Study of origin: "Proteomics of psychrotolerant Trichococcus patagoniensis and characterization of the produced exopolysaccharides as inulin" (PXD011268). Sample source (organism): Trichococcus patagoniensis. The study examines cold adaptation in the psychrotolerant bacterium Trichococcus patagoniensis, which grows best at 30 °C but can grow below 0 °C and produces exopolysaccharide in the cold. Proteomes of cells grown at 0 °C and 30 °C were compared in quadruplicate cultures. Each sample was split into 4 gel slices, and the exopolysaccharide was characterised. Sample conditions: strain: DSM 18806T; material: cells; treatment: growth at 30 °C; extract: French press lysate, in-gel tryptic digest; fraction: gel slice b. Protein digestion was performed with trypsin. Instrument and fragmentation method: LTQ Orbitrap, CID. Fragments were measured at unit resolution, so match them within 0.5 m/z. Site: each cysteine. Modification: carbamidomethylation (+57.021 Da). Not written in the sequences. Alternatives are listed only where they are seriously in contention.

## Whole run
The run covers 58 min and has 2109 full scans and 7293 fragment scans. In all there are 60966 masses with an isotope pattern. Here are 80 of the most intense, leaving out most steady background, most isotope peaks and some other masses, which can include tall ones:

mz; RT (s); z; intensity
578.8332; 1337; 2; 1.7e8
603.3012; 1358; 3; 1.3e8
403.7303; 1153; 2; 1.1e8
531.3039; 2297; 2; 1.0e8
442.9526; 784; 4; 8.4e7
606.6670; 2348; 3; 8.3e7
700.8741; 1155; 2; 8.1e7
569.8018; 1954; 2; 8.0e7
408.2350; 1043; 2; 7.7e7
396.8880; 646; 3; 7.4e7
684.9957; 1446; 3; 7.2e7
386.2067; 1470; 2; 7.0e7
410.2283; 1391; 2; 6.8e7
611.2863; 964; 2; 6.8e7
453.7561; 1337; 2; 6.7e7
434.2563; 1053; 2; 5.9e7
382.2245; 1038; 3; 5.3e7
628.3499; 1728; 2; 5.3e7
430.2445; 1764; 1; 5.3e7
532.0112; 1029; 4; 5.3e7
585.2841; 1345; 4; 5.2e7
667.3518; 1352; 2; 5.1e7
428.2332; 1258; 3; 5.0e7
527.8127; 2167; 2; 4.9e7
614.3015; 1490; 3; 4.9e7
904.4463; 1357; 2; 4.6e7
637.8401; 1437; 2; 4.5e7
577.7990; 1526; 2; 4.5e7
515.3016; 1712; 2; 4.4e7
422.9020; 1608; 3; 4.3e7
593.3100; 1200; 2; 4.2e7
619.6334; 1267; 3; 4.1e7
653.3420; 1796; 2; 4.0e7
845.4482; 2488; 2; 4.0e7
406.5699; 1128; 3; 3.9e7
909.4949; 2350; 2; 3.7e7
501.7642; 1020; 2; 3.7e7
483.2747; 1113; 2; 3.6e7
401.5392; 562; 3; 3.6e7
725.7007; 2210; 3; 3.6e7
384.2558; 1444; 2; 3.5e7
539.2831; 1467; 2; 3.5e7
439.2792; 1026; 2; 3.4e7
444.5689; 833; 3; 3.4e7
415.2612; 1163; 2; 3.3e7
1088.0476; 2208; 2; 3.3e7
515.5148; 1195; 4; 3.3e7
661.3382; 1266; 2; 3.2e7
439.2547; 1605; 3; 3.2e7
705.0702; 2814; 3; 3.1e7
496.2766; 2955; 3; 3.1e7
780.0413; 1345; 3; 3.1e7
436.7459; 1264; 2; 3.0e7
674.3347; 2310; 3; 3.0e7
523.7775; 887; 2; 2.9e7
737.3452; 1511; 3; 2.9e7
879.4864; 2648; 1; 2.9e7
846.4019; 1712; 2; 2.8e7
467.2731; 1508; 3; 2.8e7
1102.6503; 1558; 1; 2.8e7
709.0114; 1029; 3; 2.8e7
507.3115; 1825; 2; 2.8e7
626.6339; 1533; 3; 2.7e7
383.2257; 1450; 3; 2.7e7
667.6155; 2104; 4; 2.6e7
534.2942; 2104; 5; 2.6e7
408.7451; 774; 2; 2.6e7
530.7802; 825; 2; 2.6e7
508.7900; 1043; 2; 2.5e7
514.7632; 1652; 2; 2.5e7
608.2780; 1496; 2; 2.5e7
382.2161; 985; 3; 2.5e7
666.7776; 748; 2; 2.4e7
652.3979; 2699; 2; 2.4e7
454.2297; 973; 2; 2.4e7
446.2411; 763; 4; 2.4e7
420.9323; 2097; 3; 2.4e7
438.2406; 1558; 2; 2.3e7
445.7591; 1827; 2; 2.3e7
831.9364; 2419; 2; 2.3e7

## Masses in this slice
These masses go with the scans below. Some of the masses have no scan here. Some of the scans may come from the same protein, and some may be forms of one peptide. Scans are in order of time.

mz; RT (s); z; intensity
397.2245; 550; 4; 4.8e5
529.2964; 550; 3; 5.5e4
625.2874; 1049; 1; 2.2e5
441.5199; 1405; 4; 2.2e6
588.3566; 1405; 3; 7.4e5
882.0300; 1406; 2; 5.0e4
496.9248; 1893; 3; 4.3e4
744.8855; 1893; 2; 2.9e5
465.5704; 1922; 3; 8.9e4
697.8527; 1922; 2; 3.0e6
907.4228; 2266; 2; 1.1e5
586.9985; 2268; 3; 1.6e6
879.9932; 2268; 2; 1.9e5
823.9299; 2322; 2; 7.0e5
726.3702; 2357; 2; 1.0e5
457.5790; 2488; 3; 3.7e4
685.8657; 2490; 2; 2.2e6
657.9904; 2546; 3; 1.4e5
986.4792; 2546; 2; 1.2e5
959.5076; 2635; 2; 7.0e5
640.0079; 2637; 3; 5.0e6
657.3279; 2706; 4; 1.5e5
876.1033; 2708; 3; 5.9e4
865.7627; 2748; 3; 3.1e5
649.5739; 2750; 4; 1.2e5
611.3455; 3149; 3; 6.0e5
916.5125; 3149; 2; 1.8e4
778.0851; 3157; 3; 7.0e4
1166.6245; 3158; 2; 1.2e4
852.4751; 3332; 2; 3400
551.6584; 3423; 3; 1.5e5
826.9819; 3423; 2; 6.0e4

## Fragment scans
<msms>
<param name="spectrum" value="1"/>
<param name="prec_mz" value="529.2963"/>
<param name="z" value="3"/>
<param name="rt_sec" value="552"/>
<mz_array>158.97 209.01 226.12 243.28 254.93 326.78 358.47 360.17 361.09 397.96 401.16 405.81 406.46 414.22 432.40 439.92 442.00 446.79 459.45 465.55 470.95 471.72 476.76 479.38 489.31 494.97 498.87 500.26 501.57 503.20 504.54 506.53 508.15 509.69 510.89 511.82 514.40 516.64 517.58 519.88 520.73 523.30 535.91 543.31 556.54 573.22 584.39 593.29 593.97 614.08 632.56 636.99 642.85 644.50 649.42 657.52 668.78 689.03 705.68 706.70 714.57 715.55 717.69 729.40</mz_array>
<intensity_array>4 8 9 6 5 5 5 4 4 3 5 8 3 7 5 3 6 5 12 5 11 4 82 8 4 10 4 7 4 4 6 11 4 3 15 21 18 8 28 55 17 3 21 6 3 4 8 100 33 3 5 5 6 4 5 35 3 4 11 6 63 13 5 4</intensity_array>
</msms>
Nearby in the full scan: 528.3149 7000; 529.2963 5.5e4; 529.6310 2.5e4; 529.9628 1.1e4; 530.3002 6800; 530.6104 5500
Interpretation: SANKDSTNVIKRPR (prob. 99%)
Annotated peaks:
- 158.97: b_2
- 459.45: b_9^2
- 476.76: y_12^3
- 535.91: y_9^2
- 584.39: y_10-H2O^2
- 593.29: y_10^2
- 657.52: y_11^2
- 714.57: y_12^2

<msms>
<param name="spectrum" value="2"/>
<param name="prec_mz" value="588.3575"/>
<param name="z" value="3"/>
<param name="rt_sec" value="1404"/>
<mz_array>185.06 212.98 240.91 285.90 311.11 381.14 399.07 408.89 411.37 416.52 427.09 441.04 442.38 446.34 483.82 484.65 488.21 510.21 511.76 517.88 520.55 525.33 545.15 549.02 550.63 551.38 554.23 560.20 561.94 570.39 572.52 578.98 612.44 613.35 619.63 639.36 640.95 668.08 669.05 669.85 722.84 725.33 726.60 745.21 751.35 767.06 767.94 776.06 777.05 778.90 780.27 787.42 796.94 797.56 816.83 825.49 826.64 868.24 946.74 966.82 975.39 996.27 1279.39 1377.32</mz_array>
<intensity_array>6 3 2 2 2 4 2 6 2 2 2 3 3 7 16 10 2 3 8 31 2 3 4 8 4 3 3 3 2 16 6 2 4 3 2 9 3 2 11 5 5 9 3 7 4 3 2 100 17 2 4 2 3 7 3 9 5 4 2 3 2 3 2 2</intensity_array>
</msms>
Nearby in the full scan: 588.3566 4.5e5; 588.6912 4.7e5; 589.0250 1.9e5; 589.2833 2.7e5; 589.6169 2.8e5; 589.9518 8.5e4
Interpretation: IVTLLKEAGAKEVHVR (prob. 99%)
Annotated peaks:
- 212.98: b_2
- 411.37: y_3
- 483.82: y_9^2
- 510.21: y_4
- 517.88: y_14^3
- 612.44: y_11^2
- 639.36: y_5
- 669.05: y_12^2
- 725.33: y_13^2
- 776.06: y_14^2
- 797.56: b_7
- 825.49: y_15^2

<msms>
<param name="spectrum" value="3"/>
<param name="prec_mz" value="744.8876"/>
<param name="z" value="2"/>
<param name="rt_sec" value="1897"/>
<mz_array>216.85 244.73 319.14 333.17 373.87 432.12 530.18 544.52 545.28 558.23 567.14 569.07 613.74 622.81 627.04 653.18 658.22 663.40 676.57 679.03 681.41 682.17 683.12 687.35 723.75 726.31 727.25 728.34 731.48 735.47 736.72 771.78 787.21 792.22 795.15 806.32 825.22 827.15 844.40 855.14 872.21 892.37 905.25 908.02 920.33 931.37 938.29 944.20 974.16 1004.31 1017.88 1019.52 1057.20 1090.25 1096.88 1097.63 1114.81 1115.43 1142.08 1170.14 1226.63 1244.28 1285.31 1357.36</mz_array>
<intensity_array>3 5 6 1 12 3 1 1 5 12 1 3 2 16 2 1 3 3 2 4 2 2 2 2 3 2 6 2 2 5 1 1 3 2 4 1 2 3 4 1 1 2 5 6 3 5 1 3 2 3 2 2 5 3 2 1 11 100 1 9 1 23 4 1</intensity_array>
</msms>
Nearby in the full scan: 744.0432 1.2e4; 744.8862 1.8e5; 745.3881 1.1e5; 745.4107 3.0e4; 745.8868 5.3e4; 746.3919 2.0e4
Interpretation: MIEPSSGEILIDGK (prob. 99%)
Annotated peaks:
- 216.85: a_2
- 244.73: b_2
- 319.14: y_3
- 373.87: b_3
- 432.12: y_4
- 545.28: y_5
- 558.23: y_11^2 or b_5
- 622.81: y_12^2
- 658.22: y_6
- 787.21: y_7
- 827.15: y_8-NH3
- 844.40: y_8
- 931.37: y_9
- 944.20: b_9
- 1057.20: b_10
- 1115.43: y_11
- 1170.14: b_11
- 1244.28: y_12
- 1285.31: b_12

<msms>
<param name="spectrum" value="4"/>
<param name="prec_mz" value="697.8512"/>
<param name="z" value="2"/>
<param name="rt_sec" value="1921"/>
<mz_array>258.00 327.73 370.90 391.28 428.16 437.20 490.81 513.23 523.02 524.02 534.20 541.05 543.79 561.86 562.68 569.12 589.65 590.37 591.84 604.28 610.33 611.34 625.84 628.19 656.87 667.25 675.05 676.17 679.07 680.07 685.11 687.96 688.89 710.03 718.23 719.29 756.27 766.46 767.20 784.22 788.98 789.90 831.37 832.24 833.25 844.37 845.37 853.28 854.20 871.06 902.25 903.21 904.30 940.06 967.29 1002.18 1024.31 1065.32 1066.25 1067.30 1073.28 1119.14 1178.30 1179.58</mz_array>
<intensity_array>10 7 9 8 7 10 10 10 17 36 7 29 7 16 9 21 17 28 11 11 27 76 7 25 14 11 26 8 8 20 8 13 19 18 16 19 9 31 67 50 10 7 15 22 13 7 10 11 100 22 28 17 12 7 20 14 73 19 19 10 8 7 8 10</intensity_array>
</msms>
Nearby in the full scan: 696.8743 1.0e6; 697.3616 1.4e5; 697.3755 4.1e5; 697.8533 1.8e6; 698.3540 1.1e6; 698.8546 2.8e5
Interpretation: SGLLGLSGVSSDM(+15.99)R (prob. 99%)
Annotated peaks:
- 258.00: b_3
- 428.16: b_5
- 513.23: a_6
- 524.02: y_4
- 541.05: b_6
- 569.12: y_11^2
- 625.84: y_12^2
- 628.19: b_7
- 667.25: b_8-H2O
- 685.11: b_8
- 688.89: parent-H2O^2
- 710.03: y_6
- 756.27: a_9
- 767.20: y_7
- 784.22: b_9
- 853.28: b_10-H2O
- 854.20: y_8
- 967.29: y_9
- 1024.31: y_10
- 1073.28: b_12

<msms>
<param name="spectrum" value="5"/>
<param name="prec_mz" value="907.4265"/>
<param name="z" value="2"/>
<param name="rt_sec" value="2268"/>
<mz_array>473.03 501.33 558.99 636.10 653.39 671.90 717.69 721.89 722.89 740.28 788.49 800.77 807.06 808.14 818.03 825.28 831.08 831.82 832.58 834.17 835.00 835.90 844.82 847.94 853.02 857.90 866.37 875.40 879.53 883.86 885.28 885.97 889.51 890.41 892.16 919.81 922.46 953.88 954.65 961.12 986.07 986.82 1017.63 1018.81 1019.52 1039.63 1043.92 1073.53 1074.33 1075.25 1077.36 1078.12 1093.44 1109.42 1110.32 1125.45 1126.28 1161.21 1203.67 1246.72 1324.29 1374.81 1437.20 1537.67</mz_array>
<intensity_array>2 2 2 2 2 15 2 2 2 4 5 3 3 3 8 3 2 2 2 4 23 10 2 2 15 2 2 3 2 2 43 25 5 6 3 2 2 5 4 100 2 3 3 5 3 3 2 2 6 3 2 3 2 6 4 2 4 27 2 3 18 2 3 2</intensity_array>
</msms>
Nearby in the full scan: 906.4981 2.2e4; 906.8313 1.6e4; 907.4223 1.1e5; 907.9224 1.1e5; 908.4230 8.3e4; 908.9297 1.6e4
Interpretation: VNYLYSIPM(+15.99)DYYEK (prob. 99%)
Annotated peaks:
- 473.03: b_4-NH3
- 636.10: b_5-NH3
- 740.28: b_6
- 800.77: y_12^2
- 835.00: b_7-H2O
- 835.90: b_7-H2O iso1
- 853.02: b_7
- 961.12: y_7
- 1074.33: y_8
- 1075.25: y_8 iso1
- 1161.21: y_9
- 1324.29: y_10

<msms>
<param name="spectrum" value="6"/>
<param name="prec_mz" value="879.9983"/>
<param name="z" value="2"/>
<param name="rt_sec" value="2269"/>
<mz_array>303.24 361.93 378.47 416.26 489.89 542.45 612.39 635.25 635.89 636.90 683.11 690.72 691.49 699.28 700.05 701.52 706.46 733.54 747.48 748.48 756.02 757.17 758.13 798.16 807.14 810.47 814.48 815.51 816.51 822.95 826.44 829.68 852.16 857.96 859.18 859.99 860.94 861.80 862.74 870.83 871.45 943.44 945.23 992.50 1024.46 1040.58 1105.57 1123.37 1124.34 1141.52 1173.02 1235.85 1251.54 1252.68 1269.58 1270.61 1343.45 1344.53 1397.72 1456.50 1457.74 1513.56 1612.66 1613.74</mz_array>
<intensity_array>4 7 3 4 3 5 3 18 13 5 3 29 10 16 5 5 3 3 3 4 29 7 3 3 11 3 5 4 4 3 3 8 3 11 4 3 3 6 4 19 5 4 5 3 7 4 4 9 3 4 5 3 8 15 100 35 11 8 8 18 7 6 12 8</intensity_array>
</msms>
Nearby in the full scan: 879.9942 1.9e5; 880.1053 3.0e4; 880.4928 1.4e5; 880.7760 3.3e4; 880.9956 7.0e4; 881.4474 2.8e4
Interpretation: TFIQPTQELRELGVK (prob. 99%)
Annotated peaks:
- 361.93: b_3
- 416.26: y_4
- 489.89: b_4
- 635.25: y_11^2
- 699.28: y_12^2
- 756.02: y_13^2
- 798.16: b_7-H2O
- 807.14: b_14^2
- 814.48: y_7
- 870.83: parent-H2O^2
- 943.44: y_8
- 945.23: b_8
- 1251.54: y_11-H2O
- 1269.58: y_11
- 1270.61: y_11 iso1
- 1343.45: b_11
- 1344.53: b_11 iso1
- 1397.72: y_12
- 1456.50: b_12
- 1513.56: b_13
- 1612.66: b_14
- 1613.74: b_14 iso1

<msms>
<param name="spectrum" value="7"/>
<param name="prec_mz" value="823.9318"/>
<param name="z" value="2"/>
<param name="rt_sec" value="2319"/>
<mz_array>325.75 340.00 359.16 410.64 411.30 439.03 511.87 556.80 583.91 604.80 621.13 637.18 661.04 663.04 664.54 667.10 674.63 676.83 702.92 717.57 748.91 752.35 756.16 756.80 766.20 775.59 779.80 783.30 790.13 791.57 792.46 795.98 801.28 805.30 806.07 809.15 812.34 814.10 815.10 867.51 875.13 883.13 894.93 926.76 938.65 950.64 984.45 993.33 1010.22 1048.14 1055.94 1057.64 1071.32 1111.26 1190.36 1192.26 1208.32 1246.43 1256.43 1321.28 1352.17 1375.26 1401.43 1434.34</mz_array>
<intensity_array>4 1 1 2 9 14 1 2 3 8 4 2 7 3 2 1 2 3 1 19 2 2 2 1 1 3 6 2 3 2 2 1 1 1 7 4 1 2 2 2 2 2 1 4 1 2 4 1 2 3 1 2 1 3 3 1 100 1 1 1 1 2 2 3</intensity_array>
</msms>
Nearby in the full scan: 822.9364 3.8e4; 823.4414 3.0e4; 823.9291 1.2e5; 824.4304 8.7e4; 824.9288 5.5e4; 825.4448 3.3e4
Interpretation: VLLIPTDEEM(+15.99)MIAR (prob. 55%); VLLIPTDEEMM(+15.99)IAR (prob. 45%)
Annotated peaks for the first candidate:
- 439.03: b_4
- 661.04: y_11^2
- 717.57: y_12^2
- 1111.26: y_9
- 1190.36: y_10-H2O
- 1208.32: y_10
- 1434.34: y_12

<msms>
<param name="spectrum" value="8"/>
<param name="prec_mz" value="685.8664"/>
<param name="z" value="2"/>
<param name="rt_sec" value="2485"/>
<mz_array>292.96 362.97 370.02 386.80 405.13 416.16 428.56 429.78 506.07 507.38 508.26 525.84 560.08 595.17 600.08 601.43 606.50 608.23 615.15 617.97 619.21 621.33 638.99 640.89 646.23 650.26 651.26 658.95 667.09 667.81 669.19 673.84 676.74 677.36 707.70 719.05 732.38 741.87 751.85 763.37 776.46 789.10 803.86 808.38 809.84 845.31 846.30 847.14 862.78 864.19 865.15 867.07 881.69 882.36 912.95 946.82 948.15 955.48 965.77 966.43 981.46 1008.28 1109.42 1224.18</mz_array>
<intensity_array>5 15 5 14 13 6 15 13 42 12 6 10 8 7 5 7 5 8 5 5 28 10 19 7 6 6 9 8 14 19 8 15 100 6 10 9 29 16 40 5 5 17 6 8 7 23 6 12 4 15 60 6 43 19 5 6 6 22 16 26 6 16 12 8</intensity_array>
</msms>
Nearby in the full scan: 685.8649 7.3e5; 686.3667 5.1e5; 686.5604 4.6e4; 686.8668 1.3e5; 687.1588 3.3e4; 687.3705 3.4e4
Interpretation: GGFTYILLTEEK (prob. 99%)
Annotated peaks:
- 362.97: b_4
- 405.13: y_3
- 506.07: y_4
- 525.84: b_5
- 619.21: y_5
- 638.99: b_6
- 676.74: parent-H2O^2
- 732.38: y_6
- 845.31: y_7
- 846.30: y_7 iso1
- 865.15: b_8
- 966.43: b_9
- 1008.28: y_8
- 1109.42: y_9

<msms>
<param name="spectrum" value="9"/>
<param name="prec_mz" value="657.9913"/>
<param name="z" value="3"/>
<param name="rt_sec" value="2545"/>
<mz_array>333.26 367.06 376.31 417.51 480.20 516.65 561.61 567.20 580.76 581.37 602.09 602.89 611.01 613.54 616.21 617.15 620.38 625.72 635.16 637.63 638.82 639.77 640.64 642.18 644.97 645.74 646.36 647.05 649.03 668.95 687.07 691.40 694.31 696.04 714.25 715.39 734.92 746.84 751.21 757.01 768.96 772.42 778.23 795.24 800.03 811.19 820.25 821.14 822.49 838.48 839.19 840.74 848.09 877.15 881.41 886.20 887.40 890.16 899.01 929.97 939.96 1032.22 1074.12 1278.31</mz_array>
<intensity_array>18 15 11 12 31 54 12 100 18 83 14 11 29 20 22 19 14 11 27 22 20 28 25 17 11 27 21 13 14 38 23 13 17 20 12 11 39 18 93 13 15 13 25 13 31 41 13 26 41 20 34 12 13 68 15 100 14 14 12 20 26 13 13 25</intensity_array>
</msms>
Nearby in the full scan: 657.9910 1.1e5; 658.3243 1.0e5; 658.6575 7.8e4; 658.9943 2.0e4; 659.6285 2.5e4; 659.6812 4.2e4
Interpretation: SIDTSMGFTPLAGITM(+15.99)GTR (prob. 99%)
Annotated peaks:
- 333.26: y_3
- 376.31: y_7^2
- 480.20: y_4
- 516.65: y_10^2
- 567.20: y_11^2
- 581.37: y_5
- 635.16: b_6
- 639.77: b_13^2
- 668.95: y_13^2
- 694.31: y_6
- 734.92: y_14^2
- 746.84: b_15^2
- 751.21: y_7
- 778.23: y_15^2
- 811.19: b_16-H2O^2 or a_8
- 821.14: b_8-H2O
- 822.49: y_8
- 839.19: b_8
- 886.20: y_17^2
- 1278.31: b_13

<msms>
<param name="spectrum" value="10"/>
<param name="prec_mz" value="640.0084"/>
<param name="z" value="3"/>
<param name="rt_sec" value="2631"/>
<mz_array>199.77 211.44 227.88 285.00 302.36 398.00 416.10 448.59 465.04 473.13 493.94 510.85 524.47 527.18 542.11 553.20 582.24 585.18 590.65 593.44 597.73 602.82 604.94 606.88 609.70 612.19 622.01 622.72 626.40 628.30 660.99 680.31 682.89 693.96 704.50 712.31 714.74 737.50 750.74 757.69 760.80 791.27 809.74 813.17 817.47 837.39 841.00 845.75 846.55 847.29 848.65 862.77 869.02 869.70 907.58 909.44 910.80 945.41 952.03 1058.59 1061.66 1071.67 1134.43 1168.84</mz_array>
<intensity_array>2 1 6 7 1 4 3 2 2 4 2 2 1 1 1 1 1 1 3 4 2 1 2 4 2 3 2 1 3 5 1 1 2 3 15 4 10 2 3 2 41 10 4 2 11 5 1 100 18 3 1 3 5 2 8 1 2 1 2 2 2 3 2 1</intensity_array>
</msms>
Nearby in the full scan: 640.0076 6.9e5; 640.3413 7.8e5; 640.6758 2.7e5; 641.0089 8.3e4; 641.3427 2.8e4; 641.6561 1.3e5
Interpretation: NLGLISEVFKDGNDLQR (prob. 99%)
Annotated peaks:
- 227.88: b_2
- 416.10: y_3
- 473.13: y_8^2
- 704.50: y_12^2
- 760.80: y_13^2
- 817.47: y_14^2 or y_7
- 845.75: y_15^2

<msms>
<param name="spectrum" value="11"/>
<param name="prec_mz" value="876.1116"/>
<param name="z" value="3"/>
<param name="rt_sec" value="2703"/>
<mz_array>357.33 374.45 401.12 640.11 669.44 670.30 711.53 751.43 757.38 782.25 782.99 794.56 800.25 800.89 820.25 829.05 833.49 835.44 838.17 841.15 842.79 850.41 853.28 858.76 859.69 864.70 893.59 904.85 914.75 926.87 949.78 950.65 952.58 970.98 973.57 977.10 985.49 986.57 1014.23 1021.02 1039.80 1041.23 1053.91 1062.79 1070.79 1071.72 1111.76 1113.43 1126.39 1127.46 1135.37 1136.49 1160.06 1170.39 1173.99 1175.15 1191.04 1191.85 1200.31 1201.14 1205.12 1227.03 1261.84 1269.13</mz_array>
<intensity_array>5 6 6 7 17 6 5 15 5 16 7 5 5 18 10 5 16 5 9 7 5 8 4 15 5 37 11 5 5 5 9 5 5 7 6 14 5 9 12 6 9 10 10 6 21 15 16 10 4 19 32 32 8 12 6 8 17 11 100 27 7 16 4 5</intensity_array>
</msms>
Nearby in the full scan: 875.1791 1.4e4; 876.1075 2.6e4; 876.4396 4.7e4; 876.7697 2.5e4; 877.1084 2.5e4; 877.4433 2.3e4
Interpretation: NLEENGAIFHSTSDTEVLMHLIR (prob. 99%)
Annotated peaks:
- 357.33: b_3
- 669.44: y_5
- 670.30: y_5 iso1
- 751.43: y_13^2
- 820.25: y_14^2
- 838.17: y_22^3
- 893.59: y_15^2
- 985.49: y_17^2
- 1014.23: y_18^2
- 1111.76: y_9
- 1113.43: b_20^2
- 1135.37: y_20^2
- 1170.39: b_21^2
- 1200.31: y_21^2
- 1227.03: b_22^2 or y_10

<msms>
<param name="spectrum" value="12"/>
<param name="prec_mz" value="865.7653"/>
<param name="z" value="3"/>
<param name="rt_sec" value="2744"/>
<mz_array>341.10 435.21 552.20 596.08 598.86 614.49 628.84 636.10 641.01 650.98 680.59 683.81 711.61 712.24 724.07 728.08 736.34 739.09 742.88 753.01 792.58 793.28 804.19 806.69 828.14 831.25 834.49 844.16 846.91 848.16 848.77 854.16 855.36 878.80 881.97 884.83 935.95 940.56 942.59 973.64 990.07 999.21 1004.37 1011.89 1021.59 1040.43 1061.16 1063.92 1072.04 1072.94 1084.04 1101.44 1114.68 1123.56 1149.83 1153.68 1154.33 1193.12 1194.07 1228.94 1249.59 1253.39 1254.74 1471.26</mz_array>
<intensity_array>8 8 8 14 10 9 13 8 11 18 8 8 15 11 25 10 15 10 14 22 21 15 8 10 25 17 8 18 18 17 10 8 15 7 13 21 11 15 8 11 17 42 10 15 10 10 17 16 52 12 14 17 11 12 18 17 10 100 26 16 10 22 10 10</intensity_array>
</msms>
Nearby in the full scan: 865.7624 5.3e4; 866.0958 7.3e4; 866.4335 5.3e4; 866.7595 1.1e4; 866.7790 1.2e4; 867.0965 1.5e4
Interpretation: DVETAAEKGNEQAQIALDIFYNR (prob. 99%)
Annotated peaks:
- 435.21: y_3-NH3
- 712.24: y_5
- 736.34: b_14^2
- 793.28: b_15^2
- 848.16: y_14^2
- 884.83: b_17^2
- 940.56: y_7 or y_16^2
- 942.59: b_18^2
- 990.07: b_19-H2O^2
- 999.21: b_19^2
- 1040.43: y_18^2
- 1072.04: b_20^2
- 1154.33: b_21^2

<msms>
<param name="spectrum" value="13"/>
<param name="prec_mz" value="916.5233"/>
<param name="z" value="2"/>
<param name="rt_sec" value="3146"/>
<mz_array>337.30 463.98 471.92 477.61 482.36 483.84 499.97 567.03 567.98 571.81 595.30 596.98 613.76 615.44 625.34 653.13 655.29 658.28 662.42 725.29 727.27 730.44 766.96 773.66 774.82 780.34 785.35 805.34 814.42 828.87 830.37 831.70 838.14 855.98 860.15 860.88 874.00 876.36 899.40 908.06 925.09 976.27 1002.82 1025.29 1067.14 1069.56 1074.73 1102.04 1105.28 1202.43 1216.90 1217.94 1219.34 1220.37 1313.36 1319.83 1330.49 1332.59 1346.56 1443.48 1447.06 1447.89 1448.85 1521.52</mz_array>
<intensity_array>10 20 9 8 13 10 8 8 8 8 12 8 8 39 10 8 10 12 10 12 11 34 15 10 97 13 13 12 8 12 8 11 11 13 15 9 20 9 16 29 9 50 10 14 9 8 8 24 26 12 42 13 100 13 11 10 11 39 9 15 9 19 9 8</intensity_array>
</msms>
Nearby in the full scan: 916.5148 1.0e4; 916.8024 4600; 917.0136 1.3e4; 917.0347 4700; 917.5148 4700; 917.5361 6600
Interpretation: LGITDINEFVDILNKK (prob. 90%)
Annotated peaks:
- 471.92: a_5
- 499.97: b_5
- 615.44: y_5
- 727.27: b_7
- 730.44: y_6
- 774.82: y_13^2
- 838.14: b_8-H2O
- 976.27: y_8
- 1105.28: y_9
- 1202.43: y_10-NH3
- 1219.34: y_10
- 1220.37: y_10 iso1
- 1313.36: b_12-NH3
- 1330.49: b_12
- 1332.59: y_11
- 1443.48: b_13

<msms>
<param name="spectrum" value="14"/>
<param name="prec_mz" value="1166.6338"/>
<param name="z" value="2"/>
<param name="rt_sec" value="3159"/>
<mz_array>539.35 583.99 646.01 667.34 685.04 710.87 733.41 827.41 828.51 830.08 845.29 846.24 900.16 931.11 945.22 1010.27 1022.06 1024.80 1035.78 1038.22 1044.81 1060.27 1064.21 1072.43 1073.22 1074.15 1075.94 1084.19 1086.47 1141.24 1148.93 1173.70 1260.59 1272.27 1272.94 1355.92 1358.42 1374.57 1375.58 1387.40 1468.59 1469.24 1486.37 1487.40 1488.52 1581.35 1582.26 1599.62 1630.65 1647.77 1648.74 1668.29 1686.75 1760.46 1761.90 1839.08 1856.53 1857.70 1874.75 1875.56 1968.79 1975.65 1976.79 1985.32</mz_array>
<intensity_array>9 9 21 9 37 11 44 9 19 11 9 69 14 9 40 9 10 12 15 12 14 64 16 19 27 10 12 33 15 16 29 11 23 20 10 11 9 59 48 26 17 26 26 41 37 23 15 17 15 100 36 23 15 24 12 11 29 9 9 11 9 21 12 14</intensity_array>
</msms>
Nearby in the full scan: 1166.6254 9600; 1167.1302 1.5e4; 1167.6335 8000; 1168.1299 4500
Interpretation: VSGITNLCLNSIDVLSGLETVK (prob. 99%)
Annotated peaks:
- 646.01: y_6
- 685.04: b_7
- 733.41: y_7
- 845.29: b_8
- 846.24: y_8
- 945.22: y_9
- 1044.81: y_19^2
- 1060.27: y_10
- 1072.43: b_10
- 1073.22: y_20^2
- 1141.24: b_11-H2O
- 1260.59: y_12
- 1272.27: b_12
- 1374.57: y_13
- 1375.58: y_13 iso1
- 1387.40: b_13
- 1486.37: b_14
- 1487.40: y_14
- 1488.52: y_14 iso1
- 1599.62: b_15
- 1647.77: y_15
- 1648.74: y_15 iso1
- 1686.75: b_16
- 1760.46: y_16
- 1856.53: b_18
- 1857.70: b_18 iso1
- 1874.75: y_17
- 1875.56: y_17 iso1
- 1968.79: b_19-NH3
- 1975.65: y_18
- 1976.79: y_18 iso1

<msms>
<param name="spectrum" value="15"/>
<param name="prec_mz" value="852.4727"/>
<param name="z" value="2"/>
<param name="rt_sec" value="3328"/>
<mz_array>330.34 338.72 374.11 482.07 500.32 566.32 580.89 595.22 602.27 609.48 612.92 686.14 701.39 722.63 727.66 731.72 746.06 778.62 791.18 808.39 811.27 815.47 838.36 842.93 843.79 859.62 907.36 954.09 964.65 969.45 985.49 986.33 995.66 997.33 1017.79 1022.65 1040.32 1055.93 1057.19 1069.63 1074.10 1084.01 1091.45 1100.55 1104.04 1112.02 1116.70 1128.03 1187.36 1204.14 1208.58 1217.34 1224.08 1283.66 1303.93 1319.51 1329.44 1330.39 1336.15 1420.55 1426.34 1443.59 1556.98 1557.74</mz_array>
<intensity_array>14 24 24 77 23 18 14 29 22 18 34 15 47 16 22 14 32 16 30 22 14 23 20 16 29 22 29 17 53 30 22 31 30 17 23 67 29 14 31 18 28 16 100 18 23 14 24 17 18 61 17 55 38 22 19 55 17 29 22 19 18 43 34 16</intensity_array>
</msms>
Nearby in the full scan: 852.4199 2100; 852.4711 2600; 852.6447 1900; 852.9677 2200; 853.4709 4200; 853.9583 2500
Relative to scan 13, the neutral mass is about 128.10 Da lighter. Shared peaks include that scan's b_5, b_12 and b_13. Shifted by that mass: scan 13's y_6 to 602.27 (y_5 here), y_10 to 1091.45 (y_9 here).
Interpretation: LGITDINEFVDILNK (prob. 99%)
Annotated peaks:
- 374.11: y_3
- 482.07: b_5-H2O
- 500.32: b_5
- 595.22: b_6-H2O
- 602.27: y_5
- 612.92: b_6
- 701.39: y_6
- 838.36: b_8-H2O
- 986.33: b_9-NH3
- 1091.45: y_9
- 1217.34: b_11
- 1319.51: y_11
- 1330.39: b_12
- 1420.55: y_12
- 1443.59: b_13

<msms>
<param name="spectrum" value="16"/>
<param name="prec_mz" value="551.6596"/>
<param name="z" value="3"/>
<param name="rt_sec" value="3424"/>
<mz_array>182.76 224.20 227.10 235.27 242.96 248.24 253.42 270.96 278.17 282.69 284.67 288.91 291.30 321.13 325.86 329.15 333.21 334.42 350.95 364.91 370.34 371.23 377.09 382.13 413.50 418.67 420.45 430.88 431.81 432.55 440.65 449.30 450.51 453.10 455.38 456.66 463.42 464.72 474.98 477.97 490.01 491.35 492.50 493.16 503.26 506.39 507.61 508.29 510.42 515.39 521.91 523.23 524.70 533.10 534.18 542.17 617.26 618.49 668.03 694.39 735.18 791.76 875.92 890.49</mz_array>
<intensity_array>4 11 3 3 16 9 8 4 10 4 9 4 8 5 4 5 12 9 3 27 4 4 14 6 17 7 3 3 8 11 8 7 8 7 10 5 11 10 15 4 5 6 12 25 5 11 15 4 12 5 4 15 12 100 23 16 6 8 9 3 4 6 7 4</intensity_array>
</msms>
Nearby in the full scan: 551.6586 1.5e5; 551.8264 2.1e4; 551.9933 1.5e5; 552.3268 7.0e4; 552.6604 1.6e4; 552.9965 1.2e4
Interpretation: ALAPALLLVPGMSLMR (prob. 90%)
Annotated peaks:
- 431.81: b_9^2
- 506.39: y_4
- 694.39: y_6
- 890.49: y_8

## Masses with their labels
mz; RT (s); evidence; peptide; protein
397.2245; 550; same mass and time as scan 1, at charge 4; SANKDSTNVIKRPR; bipA
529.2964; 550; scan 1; SANKDSTNVIKRPR; bipA
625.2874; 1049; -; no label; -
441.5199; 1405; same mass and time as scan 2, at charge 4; IVTLLKEAGAKEVHVR; purF
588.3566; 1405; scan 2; IVTLLKEAGAKEVHVR; purF
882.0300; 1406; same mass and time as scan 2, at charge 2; IVTLLKEAGAKEVHVR; purF
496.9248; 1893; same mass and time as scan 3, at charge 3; MIEPSSGEILIDGK; Quaternary amine transport ATP-binding protein (A0A2T5IMD6)
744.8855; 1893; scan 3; MIEPSSGEILIDGK; Quaternary amine transport ATP-binding protein (A0A2T5IMD6)
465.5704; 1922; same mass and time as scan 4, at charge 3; SGLLGLSGVSSDM(+15.99)R; ackA
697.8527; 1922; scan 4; SGLLGLSGVSSDM(+15.99)R; ackA
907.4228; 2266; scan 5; VNYLYSIPM(+15.99)DYYEK; ackA
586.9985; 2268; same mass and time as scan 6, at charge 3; TFIQPTQELRELGVK; purF
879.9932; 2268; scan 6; TFIQPTQELRELGVK; purF
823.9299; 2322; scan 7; VLLIPTDEEM(+15.99)MIAR (site uncertain); ackA
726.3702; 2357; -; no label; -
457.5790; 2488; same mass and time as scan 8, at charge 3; GGFTYILLTEEK; purF
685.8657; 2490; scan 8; GGFTYILLTEEK; purF
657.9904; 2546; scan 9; SIDTSMGFTPLAGITM(+15.99)GTR; ackA
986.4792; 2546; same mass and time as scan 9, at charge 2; SIDTSMGFTPLAGITM(+15.99)GTR; ackA
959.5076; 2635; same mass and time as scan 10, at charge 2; NLGLISEVFKDGNDLQR; purF
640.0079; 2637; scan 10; NLGLISEVFKDGNDLQR; purF
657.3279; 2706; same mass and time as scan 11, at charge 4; NLEENGAIFHSTSDTEVLMHLIR; purF
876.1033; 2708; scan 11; NLEENGAIFHSTSDTEVLMHLIR; purF
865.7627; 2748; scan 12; DVETAAEKGNEQAQIALDIFYNR; ackA
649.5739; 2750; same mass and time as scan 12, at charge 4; DVETAAEKGNEQAQIALDIFYNR; ackA
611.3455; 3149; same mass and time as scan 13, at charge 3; LGITDINEFVDILNKK; ackA
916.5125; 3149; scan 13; LGITDINEFVDILNKK; ackA
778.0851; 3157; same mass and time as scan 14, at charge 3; VSGITNLCLNSIDVLSGLETVK; purA
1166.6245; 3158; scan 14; VSGITNLCLNSIDVLSGLETVK; purA
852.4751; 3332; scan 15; LGITDINEFVDILNK; ackA
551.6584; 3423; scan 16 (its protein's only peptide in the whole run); ALAPALLLVPGMSLMR; O-antigen/teichoic acid export membrane protein (A0A2T5IKN8) (rests on one peptide)
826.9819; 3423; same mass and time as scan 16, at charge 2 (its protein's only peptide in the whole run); ALAPALLLVPGMSLMR; O-antigen/teichoic acid export membrane protein (A0A2T5IKN8) (rests on one peptide)

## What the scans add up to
- Scans 2, 6, 8, 10 and 11: 5 peptides of Amidophosphoribosyltransferase (purF, A0A2T5IIH2). These scans cover residues 57-73, 125-147, 167-178, 325-339 and 370-385 of its 486 residues.
- Scans 4, 5, 7, 9, 12, 13 and 15: 7 peptides of Acetate kinase (ackA, A0A2T5IR71). These scans cover residues 157-170, 222-240, 256-308 and 377-390 of its 396 residues.